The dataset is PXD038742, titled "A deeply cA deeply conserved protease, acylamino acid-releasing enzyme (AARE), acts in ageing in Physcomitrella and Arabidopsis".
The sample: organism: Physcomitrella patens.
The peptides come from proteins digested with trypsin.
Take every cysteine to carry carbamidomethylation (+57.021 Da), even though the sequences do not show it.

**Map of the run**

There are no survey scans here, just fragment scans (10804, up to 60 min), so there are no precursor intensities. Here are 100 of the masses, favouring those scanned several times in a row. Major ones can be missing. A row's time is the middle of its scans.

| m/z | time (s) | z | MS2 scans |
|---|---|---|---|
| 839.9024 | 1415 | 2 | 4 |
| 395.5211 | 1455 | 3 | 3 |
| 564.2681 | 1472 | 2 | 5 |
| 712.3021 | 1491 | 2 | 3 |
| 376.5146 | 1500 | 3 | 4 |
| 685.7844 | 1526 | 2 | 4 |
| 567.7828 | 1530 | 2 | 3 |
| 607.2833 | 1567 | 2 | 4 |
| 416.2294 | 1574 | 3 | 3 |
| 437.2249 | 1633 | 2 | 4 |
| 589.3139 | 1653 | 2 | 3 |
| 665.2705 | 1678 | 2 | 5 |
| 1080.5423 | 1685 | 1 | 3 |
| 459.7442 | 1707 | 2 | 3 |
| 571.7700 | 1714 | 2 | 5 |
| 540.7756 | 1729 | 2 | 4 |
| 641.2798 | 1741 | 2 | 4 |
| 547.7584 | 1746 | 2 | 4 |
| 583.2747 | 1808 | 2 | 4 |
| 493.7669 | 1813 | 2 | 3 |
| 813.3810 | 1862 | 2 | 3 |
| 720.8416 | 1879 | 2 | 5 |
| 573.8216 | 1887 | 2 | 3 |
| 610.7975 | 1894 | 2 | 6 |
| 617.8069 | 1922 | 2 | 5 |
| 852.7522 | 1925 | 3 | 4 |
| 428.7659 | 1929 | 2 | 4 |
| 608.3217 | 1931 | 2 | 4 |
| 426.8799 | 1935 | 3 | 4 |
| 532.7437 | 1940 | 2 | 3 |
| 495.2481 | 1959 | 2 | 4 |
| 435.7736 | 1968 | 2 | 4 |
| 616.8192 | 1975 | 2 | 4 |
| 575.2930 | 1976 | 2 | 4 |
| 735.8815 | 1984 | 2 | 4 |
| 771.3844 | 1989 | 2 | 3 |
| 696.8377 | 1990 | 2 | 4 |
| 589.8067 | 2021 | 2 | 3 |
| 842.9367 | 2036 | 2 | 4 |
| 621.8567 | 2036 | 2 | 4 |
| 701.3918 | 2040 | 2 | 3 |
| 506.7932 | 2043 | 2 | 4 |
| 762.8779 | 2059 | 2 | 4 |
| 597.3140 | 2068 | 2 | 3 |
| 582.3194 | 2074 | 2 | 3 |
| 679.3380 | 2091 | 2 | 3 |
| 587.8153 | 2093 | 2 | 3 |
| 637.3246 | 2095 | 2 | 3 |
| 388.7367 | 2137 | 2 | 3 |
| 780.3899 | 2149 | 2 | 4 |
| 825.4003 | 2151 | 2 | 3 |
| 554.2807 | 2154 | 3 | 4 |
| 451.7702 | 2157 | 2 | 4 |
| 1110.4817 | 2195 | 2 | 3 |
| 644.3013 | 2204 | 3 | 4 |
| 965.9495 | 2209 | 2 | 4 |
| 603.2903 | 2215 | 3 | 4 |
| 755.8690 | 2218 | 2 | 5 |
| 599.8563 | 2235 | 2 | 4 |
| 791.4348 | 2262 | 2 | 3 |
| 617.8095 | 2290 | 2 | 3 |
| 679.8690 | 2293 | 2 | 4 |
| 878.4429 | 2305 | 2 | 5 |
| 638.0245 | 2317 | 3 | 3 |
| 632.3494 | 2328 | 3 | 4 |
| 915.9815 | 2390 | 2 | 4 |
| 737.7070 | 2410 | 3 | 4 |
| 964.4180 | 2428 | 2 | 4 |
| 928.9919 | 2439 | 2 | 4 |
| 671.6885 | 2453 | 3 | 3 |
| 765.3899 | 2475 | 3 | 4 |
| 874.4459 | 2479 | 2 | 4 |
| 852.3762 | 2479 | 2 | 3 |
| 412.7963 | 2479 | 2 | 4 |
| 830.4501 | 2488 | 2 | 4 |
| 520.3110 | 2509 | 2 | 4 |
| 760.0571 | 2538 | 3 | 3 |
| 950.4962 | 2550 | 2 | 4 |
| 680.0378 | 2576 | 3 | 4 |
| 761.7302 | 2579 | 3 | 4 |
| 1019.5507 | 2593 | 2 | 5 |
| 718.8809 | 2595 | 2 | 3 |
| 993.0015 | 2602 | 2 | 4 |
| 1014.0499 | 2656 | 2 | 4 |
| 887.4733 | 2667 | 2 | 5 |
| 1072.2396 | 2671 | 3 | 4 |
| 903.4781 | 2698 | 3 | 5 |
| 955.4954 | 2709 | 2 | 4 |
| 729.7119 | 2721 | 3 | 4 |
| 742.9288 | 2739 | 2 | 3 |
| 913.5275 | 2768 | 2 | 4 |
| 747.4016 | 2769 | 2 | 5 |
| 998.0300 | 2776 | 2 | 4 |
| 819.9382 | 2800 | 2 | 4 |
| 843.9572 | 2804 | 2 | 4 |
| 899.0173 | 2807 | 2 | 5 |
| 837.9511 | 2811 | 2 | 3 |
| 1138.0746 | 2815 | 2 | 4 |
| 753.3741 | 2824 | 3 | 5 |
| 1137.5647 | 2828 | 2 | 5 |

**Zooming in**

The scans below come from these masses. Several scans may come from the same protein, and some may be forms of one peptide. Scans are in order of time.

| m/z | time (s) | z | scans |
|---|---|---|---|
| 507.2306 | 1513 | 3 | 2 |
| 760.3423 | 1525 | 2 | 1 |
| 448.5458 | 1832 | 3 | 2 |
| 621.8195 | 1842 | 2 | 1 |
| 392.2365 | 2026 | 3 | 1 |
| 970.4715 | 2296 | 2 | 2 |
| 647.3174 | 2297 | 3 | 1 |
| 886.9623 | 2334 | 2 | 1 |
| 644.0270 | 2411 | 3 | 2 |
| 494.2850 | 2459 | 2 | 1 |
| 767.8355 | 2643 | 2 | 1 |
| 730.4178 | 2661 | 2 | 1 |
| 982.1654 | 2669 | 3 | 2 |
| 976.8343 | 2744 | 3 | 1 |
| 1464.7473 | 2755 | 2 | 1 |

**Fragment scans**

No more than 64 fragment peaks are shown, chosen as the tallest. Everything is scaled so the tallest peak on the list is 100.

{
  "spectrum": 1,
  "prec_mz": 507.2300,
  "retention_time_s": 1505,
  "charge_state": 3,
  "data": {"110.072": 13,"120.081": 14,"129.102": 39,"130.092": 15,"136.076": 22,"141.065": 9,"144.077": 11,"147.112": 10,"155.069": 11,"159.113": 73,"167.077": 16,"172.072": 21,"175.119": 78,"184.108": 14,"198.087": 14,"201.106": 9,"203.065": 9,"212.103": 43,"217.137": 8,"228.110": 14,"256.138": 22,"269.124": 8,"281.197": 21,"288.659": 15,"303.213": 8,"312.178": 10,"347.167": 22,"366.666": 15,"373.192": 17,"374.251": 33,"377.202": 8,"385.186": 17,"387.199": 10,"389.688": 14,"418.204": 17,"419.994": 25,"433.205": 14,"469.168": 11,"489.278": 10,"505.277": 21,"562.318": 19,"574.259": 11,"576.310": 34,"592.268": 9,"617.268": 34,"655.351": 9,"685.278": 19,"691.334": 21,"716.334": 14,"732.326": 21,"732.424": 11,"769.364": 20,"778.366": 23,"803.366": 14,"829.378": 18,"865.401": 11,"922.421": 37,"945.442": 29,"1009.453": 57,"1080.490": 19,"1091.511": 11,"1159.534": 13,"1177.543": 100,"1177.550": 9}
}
Rank 1: MPNPASGSSDSDAKR
Confidence in the match: 99%
Competing matches: none found
Protein: Gamma-tubulin complex component (LOC112291931, A0A2K1JIM5, Physcomitrium patens)
Fragment matches:
1177.543 y12
175.119 y1
1009.453 y10
922.421 y9
576.310 y5
374.251 y3
778.366 y7
691.334 y6
1080.490 y11
288.659 y5 2+
389.688 y7 2+
433.205 y8 2+
1159.534 y12-H2O
865.401 y8
489.278 y4
201.106 a2
303.213 y2

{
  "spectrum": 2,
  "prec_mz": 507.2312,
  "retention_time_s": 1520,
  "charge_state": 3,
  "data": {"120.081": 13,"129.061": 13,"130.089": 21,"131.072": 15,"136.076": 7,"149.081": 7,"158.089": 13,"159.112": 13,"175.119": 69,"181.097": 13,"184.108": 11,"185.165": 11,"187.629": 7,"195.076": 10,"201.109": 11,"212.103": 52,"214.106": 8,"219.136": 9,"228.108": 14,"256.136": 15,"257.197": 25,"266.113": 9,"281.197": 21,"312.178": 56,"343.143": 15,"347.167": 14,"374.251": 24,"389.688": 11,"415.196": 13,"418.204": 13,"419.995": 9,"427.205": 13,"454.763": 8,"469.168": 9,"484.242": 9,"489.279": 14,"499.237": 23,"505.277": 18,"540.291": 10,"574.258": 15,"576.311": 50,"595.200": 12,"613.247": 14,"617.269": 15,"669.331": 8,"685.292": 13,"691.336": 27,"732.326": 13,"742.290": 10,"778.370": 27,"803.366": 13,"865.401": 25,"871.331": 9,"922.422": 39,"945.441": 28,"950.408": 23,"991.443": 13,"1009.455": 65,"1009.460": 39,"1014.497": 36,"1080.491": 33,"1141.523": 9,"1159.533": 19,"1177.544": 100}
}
Same precursor as scan 1 and at about the same time. Recurring here: scan 1's y6, y7, y7 2+, y8, y9, y10, y11 and y12.
Rank 1: MPNPASGSSDSDAKR
Confidence in the match: 99%
Competing matches: none found
Protein: Gamma-tubulin complex component (LOC112291931, A0A2K1JIM5, Physcomitrium patens)
Fragment matches:
1177.544 y12
175.119 y1
1009.455 y10
212.103 int. PN
576.311 y5
922.422 y9
1080.491 y11
691.336 y6
778.370 y7
865.401 y8
374.251 y3
1159.533 y12-H2O
343.143 b3
489.279 y4
991.443 y10-H2O
184.108 int. PN-CO
389.688 y7 2+
187.629 y3 2+

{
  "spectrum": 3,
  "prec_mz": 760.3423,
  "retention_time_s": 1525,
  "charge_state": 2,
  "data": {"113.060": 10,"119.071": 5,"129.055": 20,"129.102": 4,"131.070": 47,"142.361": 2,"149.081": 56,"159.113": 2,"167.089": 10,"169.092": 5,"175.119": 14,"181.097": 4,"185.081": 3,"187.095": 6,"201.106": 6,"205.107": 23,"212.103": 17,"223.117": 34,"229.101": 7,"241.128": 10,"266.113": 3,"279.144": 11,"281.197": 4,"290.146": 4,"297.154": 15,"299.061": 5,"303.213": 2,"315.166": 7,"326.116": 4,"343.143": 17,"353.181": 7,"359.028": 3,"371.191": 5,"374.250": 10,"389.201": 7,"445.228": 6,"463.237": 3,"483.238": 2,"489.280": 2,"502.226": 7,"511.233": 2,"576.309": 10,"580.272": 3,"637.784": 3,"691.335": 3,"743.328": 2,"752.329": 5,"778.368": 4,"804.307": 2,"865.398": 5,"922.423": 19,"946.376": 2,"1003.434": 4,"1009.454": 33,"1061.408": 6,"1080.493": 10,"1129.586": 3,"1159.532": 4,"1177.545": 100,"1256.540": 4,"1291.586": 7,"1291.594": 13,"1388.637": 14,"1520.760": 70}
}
Same neutral mass as scan 2, in a different charge state and at about the same time. The peaks in common include that scan's y5, y6, y7, y8, y9, y10, y11 and y12.
Rank 1: MPNPASGSSDSDAKR
Confidence in the match: 99%
Competing matches: none found
Protein: Gamma-tubulin complex component (LOC112291931, A0A2K1JIM5, Physcomitrium patens)
Fragment matches:
1177.545 y12
1009.454 y10
922.423 y9
343.143 b3
175.119 y1
1388.637 y14
576.309 y5
374.250 y3
1080.493 y11
1291.586 y13
315.166 int. DAK
229.101 b2
201.106 a2
865.398 y8
1159.532 y12-H2O
778.368 y7
326.116 b3-NH3
691.335 y6
637.784 y13-NH3 2+
580.272 y12-H2O 2+
489.280 y4
483.238 a5
303.213 y2
511.233 b5

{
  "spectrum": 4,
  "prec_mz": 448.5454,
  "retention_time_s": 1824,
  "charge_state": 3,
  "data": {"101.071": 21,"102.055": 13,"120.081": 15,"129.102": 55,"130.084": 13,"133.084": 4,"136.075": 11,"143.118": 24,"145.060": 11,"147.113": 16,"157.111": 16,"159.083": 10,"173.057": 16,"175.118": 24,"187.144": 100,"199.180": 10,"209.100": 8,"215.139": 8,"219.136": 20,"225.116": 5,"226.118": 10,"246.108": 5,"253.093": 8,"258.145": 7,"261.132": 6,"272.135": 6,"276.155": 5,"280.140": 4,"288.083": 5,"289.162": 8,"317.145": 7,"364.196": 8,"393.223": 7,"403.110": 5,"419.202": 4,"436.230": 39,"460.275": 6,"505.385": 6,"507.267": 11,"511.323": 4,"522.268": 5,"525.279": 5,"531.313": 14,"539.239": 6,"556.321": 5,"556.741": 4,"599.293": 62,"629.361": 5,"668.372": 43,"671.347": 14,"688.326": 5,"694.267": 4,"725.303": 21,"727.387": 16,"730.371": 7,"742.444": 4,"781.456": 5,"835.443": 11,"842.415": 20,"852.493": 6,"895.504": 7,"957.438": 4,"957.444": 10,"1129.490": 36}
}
Rank 1: TIGDDDKYFNR
Confidence in the match: 99%
Competing matches: none found
Protein: Gamma-tubulin complex component (LOC112291931, A0A2K1JIM5, Physcomitrium patens)
Fragment matches:
187.144 a2
599.293 y4
436.230 y3
1129.490 y9
175.118 y1
842.415 y6
173.057 int. GD
727.387 y5
120.081 imm. F
145.060 int. GD-CO
136.075 imm. Y
957.444 y7
215.139 b2
289.162 y2
364.196 y5 2+
272.135 y2-NH3
403.110 int. GDDD
288.083 int. GDD
419.202 y3-NH3
556.741 y9-NH3 2+

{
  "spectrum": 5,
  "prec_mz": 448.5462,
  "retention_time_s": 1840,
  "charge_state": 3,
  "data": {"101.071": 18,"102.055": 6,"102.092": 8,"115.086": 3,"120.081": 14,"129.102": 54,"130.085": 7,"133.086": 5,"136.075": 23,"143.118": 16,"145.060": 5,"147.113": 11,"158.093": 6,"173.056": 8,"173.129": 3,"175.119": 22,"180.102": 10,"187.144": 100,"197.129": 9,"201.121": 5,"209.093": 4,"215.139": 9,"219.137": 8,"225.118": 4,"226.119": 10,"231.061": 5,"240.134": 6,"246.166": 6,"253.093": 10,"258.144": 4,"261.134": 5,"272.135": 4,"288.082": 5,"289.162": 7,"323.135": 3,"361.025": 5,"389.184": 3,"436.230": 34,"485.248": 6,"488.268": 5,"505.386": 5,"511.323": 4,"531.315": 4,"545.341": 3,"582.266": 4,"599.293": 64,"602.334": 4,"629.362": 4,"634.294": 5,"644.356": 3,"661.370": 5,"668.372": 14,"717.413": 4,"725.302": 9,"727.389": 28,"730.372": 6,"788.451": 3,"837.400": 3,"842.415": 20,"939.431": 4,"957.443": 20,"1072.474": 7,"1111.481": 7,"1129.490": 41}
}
Same precursor as scan 4 and at about the same time. Shared peaks include scan 4's y1, y2, y3, y4, y5, y6, y7 and y9.
Rank 1: TIGDDDKYFNR
Confidence in the match: 99%
Competing matches: none found
Protein: Gamma-tubulin complex component (LOC112291931, A0A2K1JIM5, Physcomitrium patens)
Fragment matches:
187.144 a2
599.293 y4
1129.490 y9
436.230 y3
727.389 y5
136.075 imm. Y
175.119 y1
842.415 y6
957.443 y7
120.081 imm. F
197.129 b2-H2O
215.139 b2
173.056 int. GD
289.162 y2
1111.481 y9-H2O
1072.474 y8
158.093 y1-NH3
145.060 int. GD-CO
288.082 int. GDD
231.061 int. DD
582.266 y4-NH3
939.431 y7-H2O
272.135 y2-NH3

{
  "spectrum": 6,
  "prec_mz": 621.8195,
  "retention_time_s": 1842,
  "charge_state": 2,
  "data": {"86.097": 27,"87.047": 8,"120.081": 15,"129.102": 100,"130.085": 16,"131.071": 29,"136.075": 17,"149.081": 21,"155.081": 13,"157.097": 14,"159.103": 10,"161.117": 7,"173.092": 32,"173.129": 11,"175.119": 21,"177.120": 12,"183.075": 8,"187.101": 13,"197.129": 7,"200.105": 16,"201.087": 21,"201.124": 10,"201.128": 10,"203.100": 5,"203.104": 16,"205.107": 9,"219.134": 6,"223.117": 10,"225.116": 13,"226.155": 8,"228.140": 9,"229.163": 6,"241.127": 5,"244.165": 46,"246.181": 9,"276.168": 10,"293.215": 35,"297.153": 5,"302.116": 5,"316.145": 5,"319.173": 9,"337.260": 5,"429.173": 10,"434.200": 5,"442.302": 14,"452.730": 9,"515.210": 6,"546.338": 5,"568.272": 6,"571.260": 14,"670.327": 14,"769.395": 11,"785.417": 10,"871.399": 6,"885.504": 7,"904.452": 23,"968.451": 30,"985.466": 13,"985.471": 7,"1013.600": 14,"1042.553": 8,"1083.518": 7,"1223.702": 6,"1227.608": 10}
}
Rank 1: AEGSLNENAIPK
Confidence in the match: 70%
Competing matches: none found
Protein: Uncharacterized protein (LOC112295365, A9RV35, Physcomitrium patens), if the peptide is right
Fragment matches:
129.102 y1-H2O
244.165 y2
173.092 a2
86.097 imm. L/I
201.087 b2
130.085 y1-NH3
785.417 y7
1042.553 y10
226.155 y2-H2O
183.075 b2-H2O
Probable co-eluting peptide: GVVSEVVHDSGR, charge 2, m/z 620.82; its peaks: b2 157.097, y1 175.119, y3 319.173, y4 434.200, y5 571.260, y6 670.327, y7 769.395, y9 985.471

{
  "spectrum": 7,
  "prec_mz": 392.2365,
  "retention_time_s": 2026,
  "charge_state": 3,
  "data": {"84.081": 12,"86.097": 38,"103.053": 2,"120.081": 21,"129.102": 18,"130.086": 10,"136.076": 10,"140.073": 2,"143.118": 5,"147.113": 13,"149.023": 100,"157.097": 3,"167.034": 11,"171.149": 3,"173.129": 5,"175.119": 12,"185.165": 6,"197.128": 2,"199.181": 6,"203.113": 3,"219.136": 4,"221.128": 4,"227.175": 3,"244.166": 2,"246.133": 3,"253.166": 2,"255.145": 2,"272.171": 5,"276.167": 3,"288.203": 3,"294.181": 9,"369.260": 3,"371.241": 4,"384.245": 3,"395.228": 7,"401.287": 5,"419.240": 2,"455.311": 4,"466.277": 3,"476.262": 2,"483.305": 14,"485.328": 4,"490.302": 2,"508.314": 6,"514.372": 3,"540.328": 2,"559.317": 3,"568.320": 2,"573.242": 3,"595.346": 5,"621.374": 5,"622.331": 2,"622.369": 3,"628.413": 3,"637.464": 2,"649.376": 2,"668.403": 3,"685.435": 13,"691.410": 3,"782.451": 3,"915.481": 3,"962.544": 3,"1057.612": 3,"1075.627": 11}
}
Rank 1: VLRNPSLTFK
Confidence in the match: 99%
Competing matches: none found
Protein: Gamma-tubulin complex component (LOC112291931, A0A2K1JIM5, Physcomitrium patens)
Fragment matches:
86.097 imm. L/I
120.081 imm. F
129.102 y1-H2O
483.305 b4
147.113 y1
84.081 imm. K-NH3
1075.627 y9
130.086 y1-NH3
294.181 y2
395.228 y3
185.165 a2
508.314 y4
595.346 y5
455.311 a4
369.260 b3
962.544 y8
1057.612 y9-H2O
466.277 b4-NH3
649.376 b6-H2O
490.302 y4-H2O

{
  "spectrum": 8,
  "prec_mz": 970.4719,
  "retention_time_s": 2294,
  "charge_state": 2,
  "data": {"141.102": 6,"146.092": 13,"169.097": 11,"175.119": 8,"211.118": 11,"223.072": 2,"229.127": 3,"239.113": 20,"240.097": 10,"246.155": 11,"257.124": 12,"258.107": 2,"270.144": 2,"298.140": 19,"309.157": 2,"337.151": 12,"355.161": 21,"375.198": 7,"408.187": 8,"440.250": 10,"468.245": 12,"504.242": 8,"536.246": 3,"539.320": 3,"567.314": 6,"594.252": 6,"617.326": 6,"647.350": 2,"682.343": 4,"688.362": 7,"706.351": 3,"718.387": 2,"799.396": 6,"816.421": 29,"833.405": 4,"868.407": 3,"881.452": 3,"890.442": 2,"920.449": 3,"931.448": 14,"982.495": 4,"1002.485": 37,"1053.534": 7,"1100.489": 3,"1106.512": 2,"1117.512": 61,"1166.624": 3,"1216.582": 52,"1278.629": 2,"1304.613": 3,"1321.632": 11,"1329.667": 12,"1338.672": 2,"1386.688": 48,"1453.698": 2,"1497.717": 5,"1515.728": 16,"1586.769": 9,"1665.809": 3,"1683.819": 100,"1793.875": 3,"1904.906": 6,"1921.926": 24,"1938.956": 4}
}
Rank 1: QQPAEGLVDADQAIEEAR
Confidence in the match: 99%
Competing matches: none found
Protein: Gamma-tubulin complex component (LOC112291931, A0A2K1JIM5, Physcomitrium patens)
Fragment matches:
1683.819 y16
1117.512 y10
1216.582 y11
1386.688 y13
1002.485 y9
816.421 y7
355.161 int. PAEG
239.113 b2-H2O
298.140 int. PAE
1515.728 y14
931.448 y8
257.124 b2
1329.667 y12
337.151 b3-NH3
468.245 int. PAEGL
169.097 int. PA
246.155 y2
240.097 b2-NH3
1586.769 y15
504.242 y4
408.187 b4-NH3
175.119 y1
688.362 y6
375.198 y3
141.102 int. PA-CO
594.252 b6-NH3
567.314 int. PAEGLV
617.326 y5
799.396 y7-NH3
1497.717 y14-H2O
833.405 y16-H2O 2+
1665.809 y16-H2O
920.449 b9-H2O
229.127 a2
706.351 b7-H2O
536.246 b5-H2O
1793.875 y17-H2O
1100.489 y10-NH3
258.107 int. AEG
1106.512 b11-H2O

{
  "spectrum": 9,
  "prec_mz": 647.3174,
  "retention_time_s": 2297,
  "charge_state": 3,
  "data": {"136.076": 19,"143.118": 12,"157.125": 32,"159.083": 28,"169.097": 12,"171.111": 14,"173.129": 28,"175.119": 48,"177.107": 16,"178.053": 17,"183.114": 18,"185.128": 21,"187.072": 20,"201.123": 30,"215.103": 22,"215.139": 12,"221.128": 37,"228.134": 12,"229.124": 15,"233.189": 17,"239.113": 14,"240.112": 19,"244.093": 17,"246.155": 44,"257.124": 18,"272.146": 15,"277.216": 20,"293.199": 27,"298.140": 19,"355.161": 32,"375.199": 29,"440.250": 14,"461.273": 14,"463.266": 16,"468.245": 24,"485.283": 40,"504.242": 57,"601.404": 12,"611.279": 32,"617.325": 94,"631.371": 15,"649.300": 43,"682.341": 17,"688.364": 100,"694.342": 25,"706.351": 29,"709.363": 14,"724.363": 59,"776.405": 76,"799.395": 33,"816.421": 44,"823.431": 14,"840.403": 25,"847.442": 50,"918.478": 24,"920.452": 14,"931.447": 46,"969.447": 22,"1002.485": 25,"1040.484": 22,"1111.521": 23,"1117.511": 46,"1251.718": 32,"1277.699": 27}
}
The same neutral mass as scan 8, at another charge and at about the same time. Recurring here: that scan's y3, y4, y5, y6, y7, y8, y9 and y10.
Rank 1: QQPAEGLVDADQAIEEAR
Confidence in the match: 99%
Competing matches: none found
Protein: Gamma-tubulin complex component (LOC112291931, A0A2K1JIM5, Physcomitrium patens)
Fragment matches:
688.364 y6
617.325 y5
724.363 b7
504.242 y4
175.119 y1
1117.511 y10
931.447 y8
246.155 y2
816.421 y7
799.395 y7-NH3
355.161 int. PAEG
611.279 b6
375.199 y3
706.351 b7-H2O
1002.485 y9
468.245 int. PAEGL
215.103 int. VD
185.128 int. AI
187.072 int. EG
298.140 int. PAE
257.124 b2
244.093 int. DQ
239.113 b2-H2O
823.431 b8
171.111 int. GL
920.452 b9-H2O
169.097 int. PA
143.118 int. GL-CO

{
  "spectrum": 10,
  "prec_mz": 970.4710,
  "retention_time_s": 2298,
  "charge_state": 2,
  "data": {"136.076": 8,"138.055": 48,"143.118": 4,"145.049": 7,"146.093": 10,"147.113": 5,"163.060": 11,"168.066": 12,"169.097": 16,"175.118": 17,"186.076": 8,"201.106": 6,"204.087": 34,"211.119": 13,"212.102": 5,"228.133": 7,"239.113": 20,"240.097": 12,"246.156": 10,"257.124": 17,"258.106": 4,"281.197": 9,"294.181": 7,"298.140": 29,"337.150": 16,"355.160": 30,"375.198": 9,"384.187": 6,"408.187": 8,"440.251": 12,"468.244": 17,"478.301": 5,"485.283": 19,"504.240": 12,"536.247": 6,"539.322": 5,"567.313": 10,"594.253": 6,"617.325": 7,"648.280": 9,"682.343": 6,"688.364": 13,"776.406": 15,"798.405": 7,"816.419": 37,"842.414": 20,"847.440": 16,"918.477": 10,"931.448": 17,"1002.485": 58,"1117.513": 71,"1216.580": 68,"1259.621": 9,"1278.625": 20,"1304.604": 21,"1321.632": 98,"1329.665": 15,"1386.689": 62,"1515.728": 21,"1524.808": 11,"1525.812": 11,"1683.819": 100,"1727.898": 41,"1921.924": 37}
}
The same precursor as scan 8 and at about the same time. Shared peaks include scan 8's y8, y9, y10, y11, y12, y13, y14 and y16.
Rank 1: QQPAEGLVDADQAIEEAR
Confidence in the match: 99%
Competing matches: none found
Protein: Gamma-tubulin complex component (LOC112291931, A0A2K1JIM5, Physcomitrium patens)
Fragment matches:
1683.819 y16
1117.513 y10
1216.580 y11
1386.689 y13
1002.485 y9
816.419 y7
355.160 int. PAEG
298.140 int. PAE
1515.728 y14
842.414 y16 2+
239.113 b2-H2O
468.244 int. PAEGL
175.118 y1
257.124 b2
931.448 y8
337.150 b3-NH3
169.097 int. PA
1329.665 y12
688.364 y6
504.240 y4
240.097 b2-NH3
567.313 int. PAEGLV
246.156 y2
375.198 y3
408.187 b4-NH3
798.405 y7-H2O
617.325 y5
536.247 b5-H2O
594.253 b6-NH3
258.106 int. AEG

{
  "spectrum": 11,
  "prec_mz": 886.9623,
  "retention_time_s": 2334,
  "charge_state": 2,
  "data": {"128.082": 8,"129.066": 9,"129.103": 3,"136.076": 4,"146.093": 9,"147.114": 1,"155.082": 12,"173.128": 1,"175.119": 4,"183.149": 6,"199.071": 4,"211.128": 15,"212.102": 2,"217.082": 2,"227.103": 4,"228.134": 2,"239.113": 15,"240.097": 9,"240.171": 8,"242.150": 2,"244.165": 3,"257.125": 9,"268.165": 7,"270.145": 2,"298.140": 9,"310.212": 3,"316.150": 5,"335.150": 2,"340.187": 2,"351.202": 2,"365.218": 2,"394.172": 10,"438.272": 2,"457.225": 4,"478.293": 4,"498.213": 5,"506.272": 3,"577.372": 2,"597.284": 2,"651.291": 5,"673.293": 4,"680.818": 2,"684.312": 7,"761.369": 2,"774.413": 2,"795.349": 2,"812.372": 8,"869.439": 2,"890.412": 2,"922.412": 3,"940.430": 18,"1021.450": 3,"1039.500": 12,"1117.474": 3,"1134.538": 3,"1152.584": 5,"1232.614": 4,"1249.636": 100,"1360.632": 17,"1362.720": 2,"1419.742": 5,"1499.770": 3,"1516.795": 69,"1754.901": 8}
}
Rank 1: QQPGLPLVQQSVYCR
Confidence in the match: 99%
Competing matches: none found
Protein: Gamma-tubulin complex component (LOC112291931, A0A2K1JIM5, Physcomitrium patens)
Fragment matches:
1249.636 y10
1516.795 y13
940.430 y7
239.113 b2-H2O
155.082 int. PG
1039.500 y8
394.172 b4-NH3
257.125 b2
240.097 b2-NH3
812.372 y6
268.165 int. PGL
684.312 y5
1419.742 y12
498.213 y3
1152.584 y9
1232.614 y10-NH3
136.076 imm. Y
175.119 y1
506.272 b5-H2O
310.212 int. PLV
1499.770 y13-NH3
922.412 y7-H2O
597.284 y4
438.272 int. PLVQ
577.372 int. PGLPLV
335.150 y2
228.134 int. VQ
1362.720 y11
795.349 y6-NH3
365.218 int. PGLP
Probable co-eluting peptide: ESVVPELMETDTAEPK, charge 2, m/z 887.92; its peaks: y1 147.114, b2 217.082, y2 244.165, b3 316.150, y7 761.369, y8 890.412, y9 1021.450, y10 1134.538, y12 1360.632

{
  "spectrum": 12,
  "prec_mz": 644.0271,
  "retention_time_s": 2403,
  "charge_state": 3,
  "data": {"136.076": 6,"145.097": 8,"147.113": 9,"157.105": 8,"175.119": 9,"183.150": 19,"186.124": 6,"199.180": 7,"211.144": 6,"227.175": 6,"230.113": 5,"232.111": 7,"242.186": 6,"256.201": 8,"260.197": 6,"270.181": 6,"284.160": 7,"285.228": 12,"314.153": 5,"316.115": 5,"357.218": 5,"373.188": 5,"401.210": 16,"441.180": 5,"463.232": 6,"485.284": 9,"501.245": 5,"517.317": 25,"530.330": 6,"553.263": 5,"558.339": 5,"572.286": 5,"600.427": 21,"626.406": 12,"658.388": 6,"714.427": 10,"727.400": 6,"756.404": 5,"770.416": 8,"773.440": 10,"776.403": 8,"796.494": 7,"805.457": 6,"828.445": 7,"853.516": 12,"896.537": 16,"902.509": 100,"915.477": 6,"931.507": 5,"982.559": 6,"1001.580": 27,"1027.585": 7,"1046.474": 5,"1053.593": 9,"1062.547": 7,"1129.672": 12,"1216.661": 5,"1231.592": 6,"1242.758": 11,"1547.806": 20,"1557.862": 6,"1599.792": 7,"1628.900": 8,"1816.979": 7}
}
Rank 1: LSTAEADLKVPFQQAALK
Confidence in the match: 99%
Competing matches: none found
Protein: Gamma-tubulin complex component (LOC112291931, A0A2K1JIM5, Physcomitrium patens)
Fragment matches:
902.509 y8
1001.580 y9
1129.672 y10
1242.758 y11
147.113 y1
1628.900 y15
1816.979 y17
284.160 b3-H2O
805.457 y7
242.186 y2-H2O
1557.862 y14
658.388 y6
260.197 y2
530.330 y5
373.188 int. PFQ
316.115 int. EAD
501.245 int. PFQQ
572.286 int. PFQQA

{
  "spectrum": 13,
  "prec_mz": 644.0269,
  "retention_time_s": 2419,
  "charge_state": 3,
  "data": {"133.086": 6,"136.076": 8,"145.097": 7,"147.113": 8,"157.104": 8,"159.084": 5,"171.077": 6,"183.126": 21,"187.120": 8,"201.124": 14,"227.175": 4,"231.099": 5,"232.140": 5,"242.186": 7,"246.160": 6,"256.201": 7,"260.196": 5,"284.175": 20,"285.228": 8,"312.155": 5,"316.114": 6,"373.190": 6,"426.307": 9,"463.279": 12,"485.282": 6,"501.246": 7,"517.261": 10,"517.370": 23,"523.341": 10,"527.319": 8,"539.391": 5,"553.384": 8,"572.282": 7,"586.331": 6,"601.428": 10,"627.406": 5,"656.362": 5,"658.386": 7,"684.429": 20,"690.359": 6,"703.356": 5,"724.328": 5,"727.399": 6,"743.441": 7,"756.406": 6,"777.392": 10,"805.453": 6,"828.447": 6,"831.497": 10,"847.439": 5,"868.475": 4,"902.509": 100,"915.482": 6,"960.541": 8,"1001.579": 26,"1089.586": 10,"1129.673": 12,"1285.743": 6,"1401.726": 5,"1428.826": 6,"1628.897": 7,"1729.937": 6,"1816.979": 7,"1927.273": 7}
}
The same precursor as scan 12 and at about the same time. Shared peaks include scan 12's y2, y6, y7, y8, y9, y10, y15 and y17.
Rank 1: LSTAEADLKVPFQQAALK
Confidence in the match: 99%
Competing matches: none found
Protein: Gamma-tubulin complex component (LOC112291931, A0A2K1JIM5, Physcomitrium patens)
Fragment matches:
902.509 y8
1001.579 y9
201.124 b2
1129.673 y10
147.113 y1
242.186 y2-H2O
501.246 int. PFQQ
1628.897 y15
658.386 y6
1816.979 y17
572.282 int. PFQQA
805.453 y7
1428.826 y13
1729.937 y16
316.114 int. EAD
260.196 y2

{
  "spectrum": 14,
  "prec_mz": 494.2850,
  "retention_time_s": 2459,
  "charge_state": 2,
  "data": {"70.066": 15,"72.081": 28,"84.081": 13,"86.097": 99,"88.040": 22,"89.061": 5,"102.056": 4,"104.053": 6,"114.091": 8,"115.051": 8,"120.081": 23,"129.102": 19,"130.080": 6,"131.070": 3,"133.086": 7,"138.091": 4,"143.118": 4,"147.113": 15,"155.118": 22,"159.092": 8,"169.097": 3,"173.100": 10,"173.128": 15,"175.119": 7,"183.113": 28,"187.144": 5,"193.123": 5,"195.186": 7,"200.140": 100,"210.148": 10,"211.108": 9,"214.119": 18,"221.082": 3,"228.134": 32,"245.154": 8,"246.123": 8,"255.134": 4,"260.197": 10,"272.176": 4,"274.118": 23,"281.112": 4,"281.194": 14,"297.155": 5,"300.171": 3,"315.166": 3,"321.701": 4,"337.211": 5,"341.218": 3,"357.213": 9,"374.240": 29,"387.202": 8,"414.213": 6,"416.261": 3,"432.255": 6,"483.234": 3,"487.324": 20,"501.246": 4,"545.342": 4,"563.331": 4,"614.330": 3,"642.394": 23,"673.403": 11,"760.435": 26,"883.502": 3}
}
Rank 1: NLSWINLK
Confidence in the match: 99%
Competing matches: none found
Protein: Gamma-tubulin complex component (LOC112291931, A0A2K1JIM5, Physcomitrium patens)
Fragment matches:
200.140 a2
86.097 imm. L/I
228.134 b2
374.240 y3
760.435 y6
274.118 int. SW
487.324 y4
129.102 y1-H2O
147.113 y1
84.081 imm. K-NH3
673.403 y5
260.197 y2
211.108 b2-NH3
357.213 y3-NH3
246.123 int. SW-CO
159.092 imm. W
387.202 int. LSW
414.213 int. WIN
297.155 b3-H2O
272.176 int. WI-CO
501.246 b4
614.330 b5
300.171 int. WI
341.218 int. INL
483.234 b4-H2O
315.166 b3

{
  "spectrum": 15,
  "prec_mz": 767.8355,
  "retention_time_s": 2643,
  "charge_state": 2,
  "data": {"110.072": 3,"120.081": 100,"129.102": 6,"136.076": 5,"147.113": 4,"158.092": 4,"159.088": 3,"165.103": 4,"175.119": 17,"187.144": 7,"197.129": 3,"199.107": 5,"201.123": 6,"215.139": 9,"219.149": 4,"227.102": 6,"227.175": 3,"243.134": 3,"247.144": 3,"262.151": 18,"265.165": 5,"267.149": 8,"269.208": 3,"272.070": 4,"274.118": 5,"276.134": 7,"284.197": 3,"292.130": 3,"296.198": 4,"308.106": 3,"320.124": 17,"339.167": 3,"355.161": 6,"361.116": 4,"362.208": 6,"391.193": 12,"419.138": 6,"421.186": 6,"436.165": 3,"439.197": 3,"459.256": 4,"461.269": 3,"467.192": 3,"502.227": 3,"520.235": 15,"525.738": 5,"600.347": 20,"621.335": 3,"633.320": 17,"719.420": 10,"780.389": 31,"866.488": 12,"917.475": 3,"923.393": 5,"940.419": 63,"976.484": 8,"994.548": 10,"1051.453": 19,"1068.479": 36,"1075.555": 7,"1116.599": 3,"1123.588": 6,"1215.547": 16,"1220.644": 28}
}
Rank 1: GDFFQCFLEESR
Confidence in the match: 99%
Competing matches: none found
Protein: Gamma-tubulin complex component (LOC112291931, A0A2K1JIM5, Physcomitrium patens)
Fragment matches:
120.081 imm. F
940.419 y7
1068.479 y8
780.389 y6
1051.453 y8-NH3
262.151 y2
320.124 b3
175.119 y1
633.320 y5
1215.547 y9
520.235 y4
391.193 y3
215.139 int. LE-CO
276.134 int. FQ
923.393 y7-NH3
525.738 y8-H2O 2+
158.092 y1-NH3
467.192 b4
439.197 a4
436.165 int. FQC
243.134 int. LE
292.130 a3
308.106 int. CF
502.227 y4-H2O
Probable co-eluting peptide: LSIPEQFGLQFVR, charge 2, m/z 767.43; its peaks: b2 201.123, y6 719.420, y7 866.488, y8 994.548, y9 1123.588, y10 1220.644

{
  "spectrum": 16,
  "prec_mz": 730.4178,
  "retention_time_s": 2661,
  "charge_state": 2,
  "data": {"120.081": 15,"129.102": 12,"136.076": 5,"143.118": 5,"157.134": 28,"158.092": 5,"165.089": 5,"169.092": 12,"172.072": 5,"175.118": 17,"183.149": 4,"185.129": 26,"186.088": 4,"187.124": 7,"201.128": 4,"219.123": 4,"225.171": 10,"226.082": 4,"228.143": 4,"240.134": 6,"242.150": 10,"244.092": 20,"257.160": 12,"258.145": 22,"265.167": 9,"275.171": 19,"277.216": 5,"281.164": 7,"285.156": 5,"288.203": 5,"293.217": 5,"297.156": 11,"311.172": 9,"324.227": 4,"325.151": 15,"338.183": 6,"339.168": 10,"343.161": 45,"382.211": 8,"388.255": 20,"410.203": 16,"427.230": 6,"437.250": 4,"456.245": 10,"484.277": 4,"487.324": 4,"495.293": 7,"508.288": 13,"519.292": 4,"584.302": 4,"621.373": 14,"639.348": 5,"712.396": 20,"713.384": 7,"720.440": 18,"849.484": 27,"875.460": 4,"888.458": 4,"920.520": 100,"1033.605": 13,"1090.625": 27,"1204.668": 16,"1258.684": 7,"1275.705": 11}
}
Rank 1: ALANGIAEVLAVYR
Confidence in the match: 99%
Competing matches: none found
Protein: Gamma-tubulin complex component (LOC112291931, A0A2K1JIM5, Physcomitrium patens)
Fragment matches:
920.520 y8
157.134 a2
849.484 y7
1090.625 y10
185.129 b2
720.440 y6
175.118 y1
410.203 b5-NH3
1204.668 y11
621.373 y5
508.288 y4
1033.605 y9
1275.705 y12
242.150 int. GIA
1258.684 y12-NH3
338.183 y2
427.230 b5
136.076 imm. Y
158.092 y1-NH3
172.072 int. NG
285.156 int. NGI
186.088 int. AN
437.250 y3

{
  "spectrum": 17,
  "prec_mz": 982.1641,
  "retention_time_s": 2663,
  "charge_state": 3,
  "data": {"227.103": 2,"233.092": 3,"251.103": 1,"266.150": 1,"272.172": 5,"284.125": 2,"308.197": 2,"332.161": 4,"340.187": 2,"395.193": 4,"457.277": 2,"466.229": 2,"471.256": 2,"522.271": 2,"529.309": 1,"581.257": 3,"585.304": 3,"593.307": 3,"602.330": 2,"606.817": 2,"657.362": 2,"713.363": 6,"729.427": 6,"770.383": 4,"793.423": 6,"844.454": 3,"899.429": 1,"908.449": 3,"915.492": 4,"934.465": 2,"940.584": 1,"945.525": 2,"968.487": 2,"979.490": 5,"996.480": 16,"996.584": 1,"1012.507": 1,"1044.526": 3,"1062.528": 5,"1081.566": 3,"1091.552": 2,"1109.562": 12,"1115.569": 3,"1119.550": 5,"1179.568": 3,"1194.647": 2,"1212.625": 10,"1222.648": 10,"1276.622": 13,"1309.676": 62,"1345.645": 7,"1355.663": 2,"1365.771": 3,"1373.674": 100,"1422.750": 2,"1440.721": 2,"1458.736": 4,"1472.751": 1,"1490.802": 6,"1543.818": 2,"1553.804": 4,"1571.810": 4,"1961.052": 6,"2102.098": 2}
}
Rank 1: YSVPPIGGYQGPELLPPAEADSIASM[Oxidation]LR
Confidence in the match: 99%
Competing matches: none found
Protein: Gamma-tubulin complex component (LOC112291931, A0A2K1JIM5, Physcomitrium patens)
Fragment matches:
1373.674 y13
1309.676 y13-CH4SO
1276.622 y12
1212.625 y12-CH4SO
1345.645 b13
729.427 y7-CH4SO
793.423 y7
979.490 y9
1062.528 b10
1119.550 b11
1571.810 b15
1458.736 b14
395.193 int. PPAE
332.161 b3-H2O
915.492 y9-CH4SO
1553.804 b15-H2O
1115.569 y11-CH4SO
581.257 int. PPAEAD
844.454 y8-CH4SO
585.304 int. PPIGGY
593.307 y5
233.092 b2-H2O
1044.526 y10-CH4SO
908.449 y8
1179.568 y11
227.103 int. PE
284.125 int. GPE
308.197 int. PPI
1355.663 y13-H2O
466.229 int. PPAEA
934.465 b9
340.187 int. PEL
657.362 b6
1091.552 a11
522.271 y4
1440.721 b14-H2O
1543.818 a15
251.103 b2
1472.751 precursor 2+
529.309 y5-CH4SO
266.150 int. PPA

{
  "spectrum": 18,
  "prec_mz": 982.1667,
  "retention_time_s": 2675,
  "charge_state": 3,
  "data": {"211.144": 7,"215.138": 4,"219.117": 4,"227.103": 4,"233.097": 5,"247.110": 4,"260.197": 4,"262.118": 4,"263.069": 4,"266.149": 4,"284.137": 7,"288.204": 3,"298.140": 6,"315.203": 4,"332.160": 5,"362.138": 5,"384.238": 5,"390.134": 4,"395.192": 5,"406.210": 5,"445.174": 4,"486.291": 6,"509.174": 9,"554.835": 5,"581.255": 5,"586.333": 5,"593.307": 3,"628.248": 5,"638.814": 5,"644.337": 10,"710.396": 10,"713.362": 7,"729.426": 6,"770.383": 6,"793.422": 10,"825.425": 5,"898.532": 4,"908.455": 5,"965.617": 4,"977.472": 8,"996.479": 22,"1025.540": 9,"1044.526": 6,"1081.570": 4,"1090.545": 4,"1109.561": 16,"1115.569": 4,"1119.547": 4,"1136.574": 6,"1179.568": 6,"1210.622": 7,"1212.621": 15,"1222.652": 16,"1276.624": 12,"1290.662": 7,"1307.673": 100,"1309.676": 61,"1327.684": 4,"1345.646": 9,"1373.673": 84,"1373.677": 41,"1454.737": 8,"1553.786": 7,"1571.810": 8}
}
Same precursor as scan 17 and at about the same time. Shared peaks include that scan's b13, b15, y5, y7, y8, y11, y12 and y13.
Rank 1: YSVPPIGGYQGPELLPPAEADSIASM[Oxidation]LR
Confidence in the match: 90%
Competing matches: none found
Protein: Gamma-tubulin complex component (LOC112291931, A0A2K1JIM5, Physcomitrium patens)
Fragment matches:
1373.673 y13
1309.676 y13-CH4SO
1212.621 y12-CH4SO
1276.624 y12
793.422 y7
1345.646 b13
1571.810 b15
729.426 y7-CH4SO
1179.568 y11
1044.526 y10-CH4SO
298.140 int. PAE
395.192 int. PPAE
332.160 b3-H2O
581.255 int. PPAEAD
908.455 y8
638.814 y12 2+
1119.547 b11
1115.569 y11-CH4SO
266.149 int. PPA
288.204 y2
593.307 y5
Probable co-eluting peptide: M[Oxidation]VDM[Oxidation]FPGQSIDFFGALR, charge 2, m/z 981.96; its peaks: b2 247.110, b3 362.138, b4 509.174, y6 710.396, y7 825.425, y9 1025.540, y11 1210.622, y12 1307.673, y13 1454.737

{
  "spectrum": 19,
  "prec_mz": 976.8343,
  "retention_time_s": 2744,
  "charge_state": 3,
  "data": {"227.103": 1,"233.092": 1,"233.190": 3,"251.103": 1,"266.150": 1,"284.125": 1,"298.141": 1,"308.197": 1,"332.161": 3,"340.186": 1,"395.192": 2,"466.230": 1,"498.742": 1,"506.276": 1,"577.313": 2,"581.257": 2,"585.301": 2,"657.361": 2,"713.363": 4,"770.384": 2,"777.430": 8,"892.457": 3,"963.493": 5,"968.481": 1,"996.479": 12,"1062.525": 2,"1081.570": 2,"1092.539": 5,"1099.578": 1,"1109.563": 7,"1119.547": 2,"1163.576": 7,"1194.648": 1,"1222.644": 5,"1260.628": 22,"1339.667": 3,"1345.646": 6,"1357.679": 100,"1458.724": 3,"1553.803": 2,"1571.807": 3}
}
Against scan 17, this peptide measures about 15.99 Da lighter. Recurring here: that scan's b2, b6, b10, b11, b13, b14 and b15. Moved by the same mass: that scan's y4 to 506.276, y5 to 577.313, y7 to 777.430, y8 to 892.457, y9 to 963.493.
Rank 1: YSVPPIGGYQGPELLPPAEADSIASMLR
Confidence in the match: 99%
Competing matches: none found
Protein: Gamma-tubulin complex component (LOC112291931, A0A2K1JIM5, Physcomitrium patens)
Fragment matches:
1357.679 y13
1260.628 y12
777.430 y7
1163.576 y11
1345.646 b13
963.493 y9
1092.539 y10
1458.724 b14
892.457 y8
332.161 b3-H2O
1571.807 b15
1339.667 y13-H2O
1062.525 b10
1553.803 b15-H2O
577.313 y5
1119.547 b11
585.301 int. PPIGGY
657.361 b6
395.192 int. PPAE
581.257 int. PPAEAD
284.125 int. GPE
233.092 b2-H2O
227.103 int. PE
340.186 int. PEL
466.230 int. PPAEA
506.276 y4
308.197 int. PPI
251.103 b2
266.150 int. PPA
298.141 int. PAE

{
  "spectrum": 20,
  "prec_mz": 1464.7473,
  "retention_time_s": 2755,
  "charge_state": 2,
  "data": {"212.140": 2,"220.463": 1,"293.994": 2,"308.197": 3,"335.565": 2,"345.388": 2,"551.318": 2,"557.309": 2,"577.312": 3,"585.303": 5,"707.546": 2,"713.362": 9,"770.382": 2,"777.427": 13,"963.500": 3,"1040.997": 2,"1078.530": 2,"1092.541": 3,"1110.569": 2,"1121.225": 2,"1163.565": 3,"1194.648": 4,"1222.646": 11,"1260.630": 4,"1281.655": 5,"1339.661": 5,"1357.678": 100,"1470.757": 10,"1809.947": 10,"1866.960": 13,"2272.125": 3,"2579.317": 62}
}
Same neutral mass as scan 19, in a different charge state and at about the same time. Shared peaks include scan 19's y5, y7, y9, y10, y11, y12 and y13.
Rank 1: YSVPPIGGYQGPELLPPAEADSIASMLR
Confidence in the match: 90%
Competing matches: none found
Protein: Gamma-tubulin complex component (LOC112291931, A0A2K1JIM5, Physcomitrium patens)
Fragment matches:
1357.678 y13
2579.317 y25
777.427 y7
1866.960 y18
1470.757 y14
1809.947 y17
1339.661 y13-H2O
585.303 int. PPIGGY
1281.655 y25-NH3 2+
1260.630 y12
963.500 y9
2272.125 y22
1092.541 y10
308.197 int. PPI
577.312 y5
1163.565 y11

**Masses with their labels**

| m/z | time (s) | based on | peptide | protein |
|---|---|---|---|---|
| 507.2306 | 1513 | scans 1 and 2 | MPNPASGSSDSDAKR | Gamma-tubulin complex component (A0A2K1JIM5) |
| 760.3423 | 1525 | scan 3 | MPNPASGSSDSDAKR | Gamma-tubulin complex component (A0A2K1JIM5) |
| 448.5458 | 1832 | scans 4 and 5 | TIGDDDKYFNR | Gamma-tubulin complex component (A0A2K1JIM5) |
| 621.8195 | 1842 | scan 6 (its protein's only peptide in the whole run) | AEGSLNENAIPK (uncertain) | Uncharacterized protein (A9RV35), if the peptide is right (rests on one peptide) |
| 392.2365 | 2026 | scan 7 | VLRNPSLTFK | Gamma-tubulin complex component (A0A2K1JIM5) |
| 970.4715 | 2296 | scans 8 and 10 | QQPAEGLVDADQAIEEAR | Gamma-tubulin complex component (A0A2K1JIM5) |
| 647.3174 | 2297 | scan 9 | QQPAEGLVDADQAIEEAR | Gamma-tubulin complex component (A0A2K1JIM5) |
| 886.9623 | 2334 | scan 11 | QQPGLPLVQQSVYCR | Gamma-tubulin complex component (A0A2K1JIM5) |
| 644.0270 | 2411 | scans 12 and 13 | LSTAEADLKVPFQQAALK | Gamma-tubulin complex component (A0A2K1JIM5) |
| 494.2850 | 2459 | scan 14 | NLSWINLK | Gamma-tubulin complex component (A0A2K1JIM5) |
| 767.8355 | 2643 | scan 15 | GDFFQCFLEESR | Gamma-tubulin complex component (A0A2K1JIM5) |
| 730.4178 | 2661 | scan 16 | ALANGIAEVLAVYR | Gamma-tubulin complex component (A0A2K1JIM5) |
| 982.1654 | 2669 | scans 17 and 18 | YSVPPIGGYQGPELLPPAEADSIASM[Oxidation]LR | Gamma-tubulin complex component (A0A2K1JIM5) |
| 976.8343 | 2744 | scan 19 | YSVPPIGGYQGPELLPPAEADSIASMLR | Gamma-tubulin complex component (A0A2K1JIM5) |
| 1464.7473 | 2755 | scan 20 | YSVPPIGGYQGPELLPPAEADSIASMLR | Gamma-tubulin complex component (A0A2K1JIM5) |

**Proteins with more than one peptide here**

- Scans 1, 2, 3, 4, 5, 7, 8, 9, 10, 11, 12, 13, 14, 15, 16, 17, 18, 19 and 20: 10 peptides of Gamma-tubulin complex component (LOC112291931, A0A2K1JIM5, Physcomitrium patens). These scans cover residues 99-135, 242-259, 295-304, 328-355, 409-420, 429-457 and 462-476 of its 726 residues.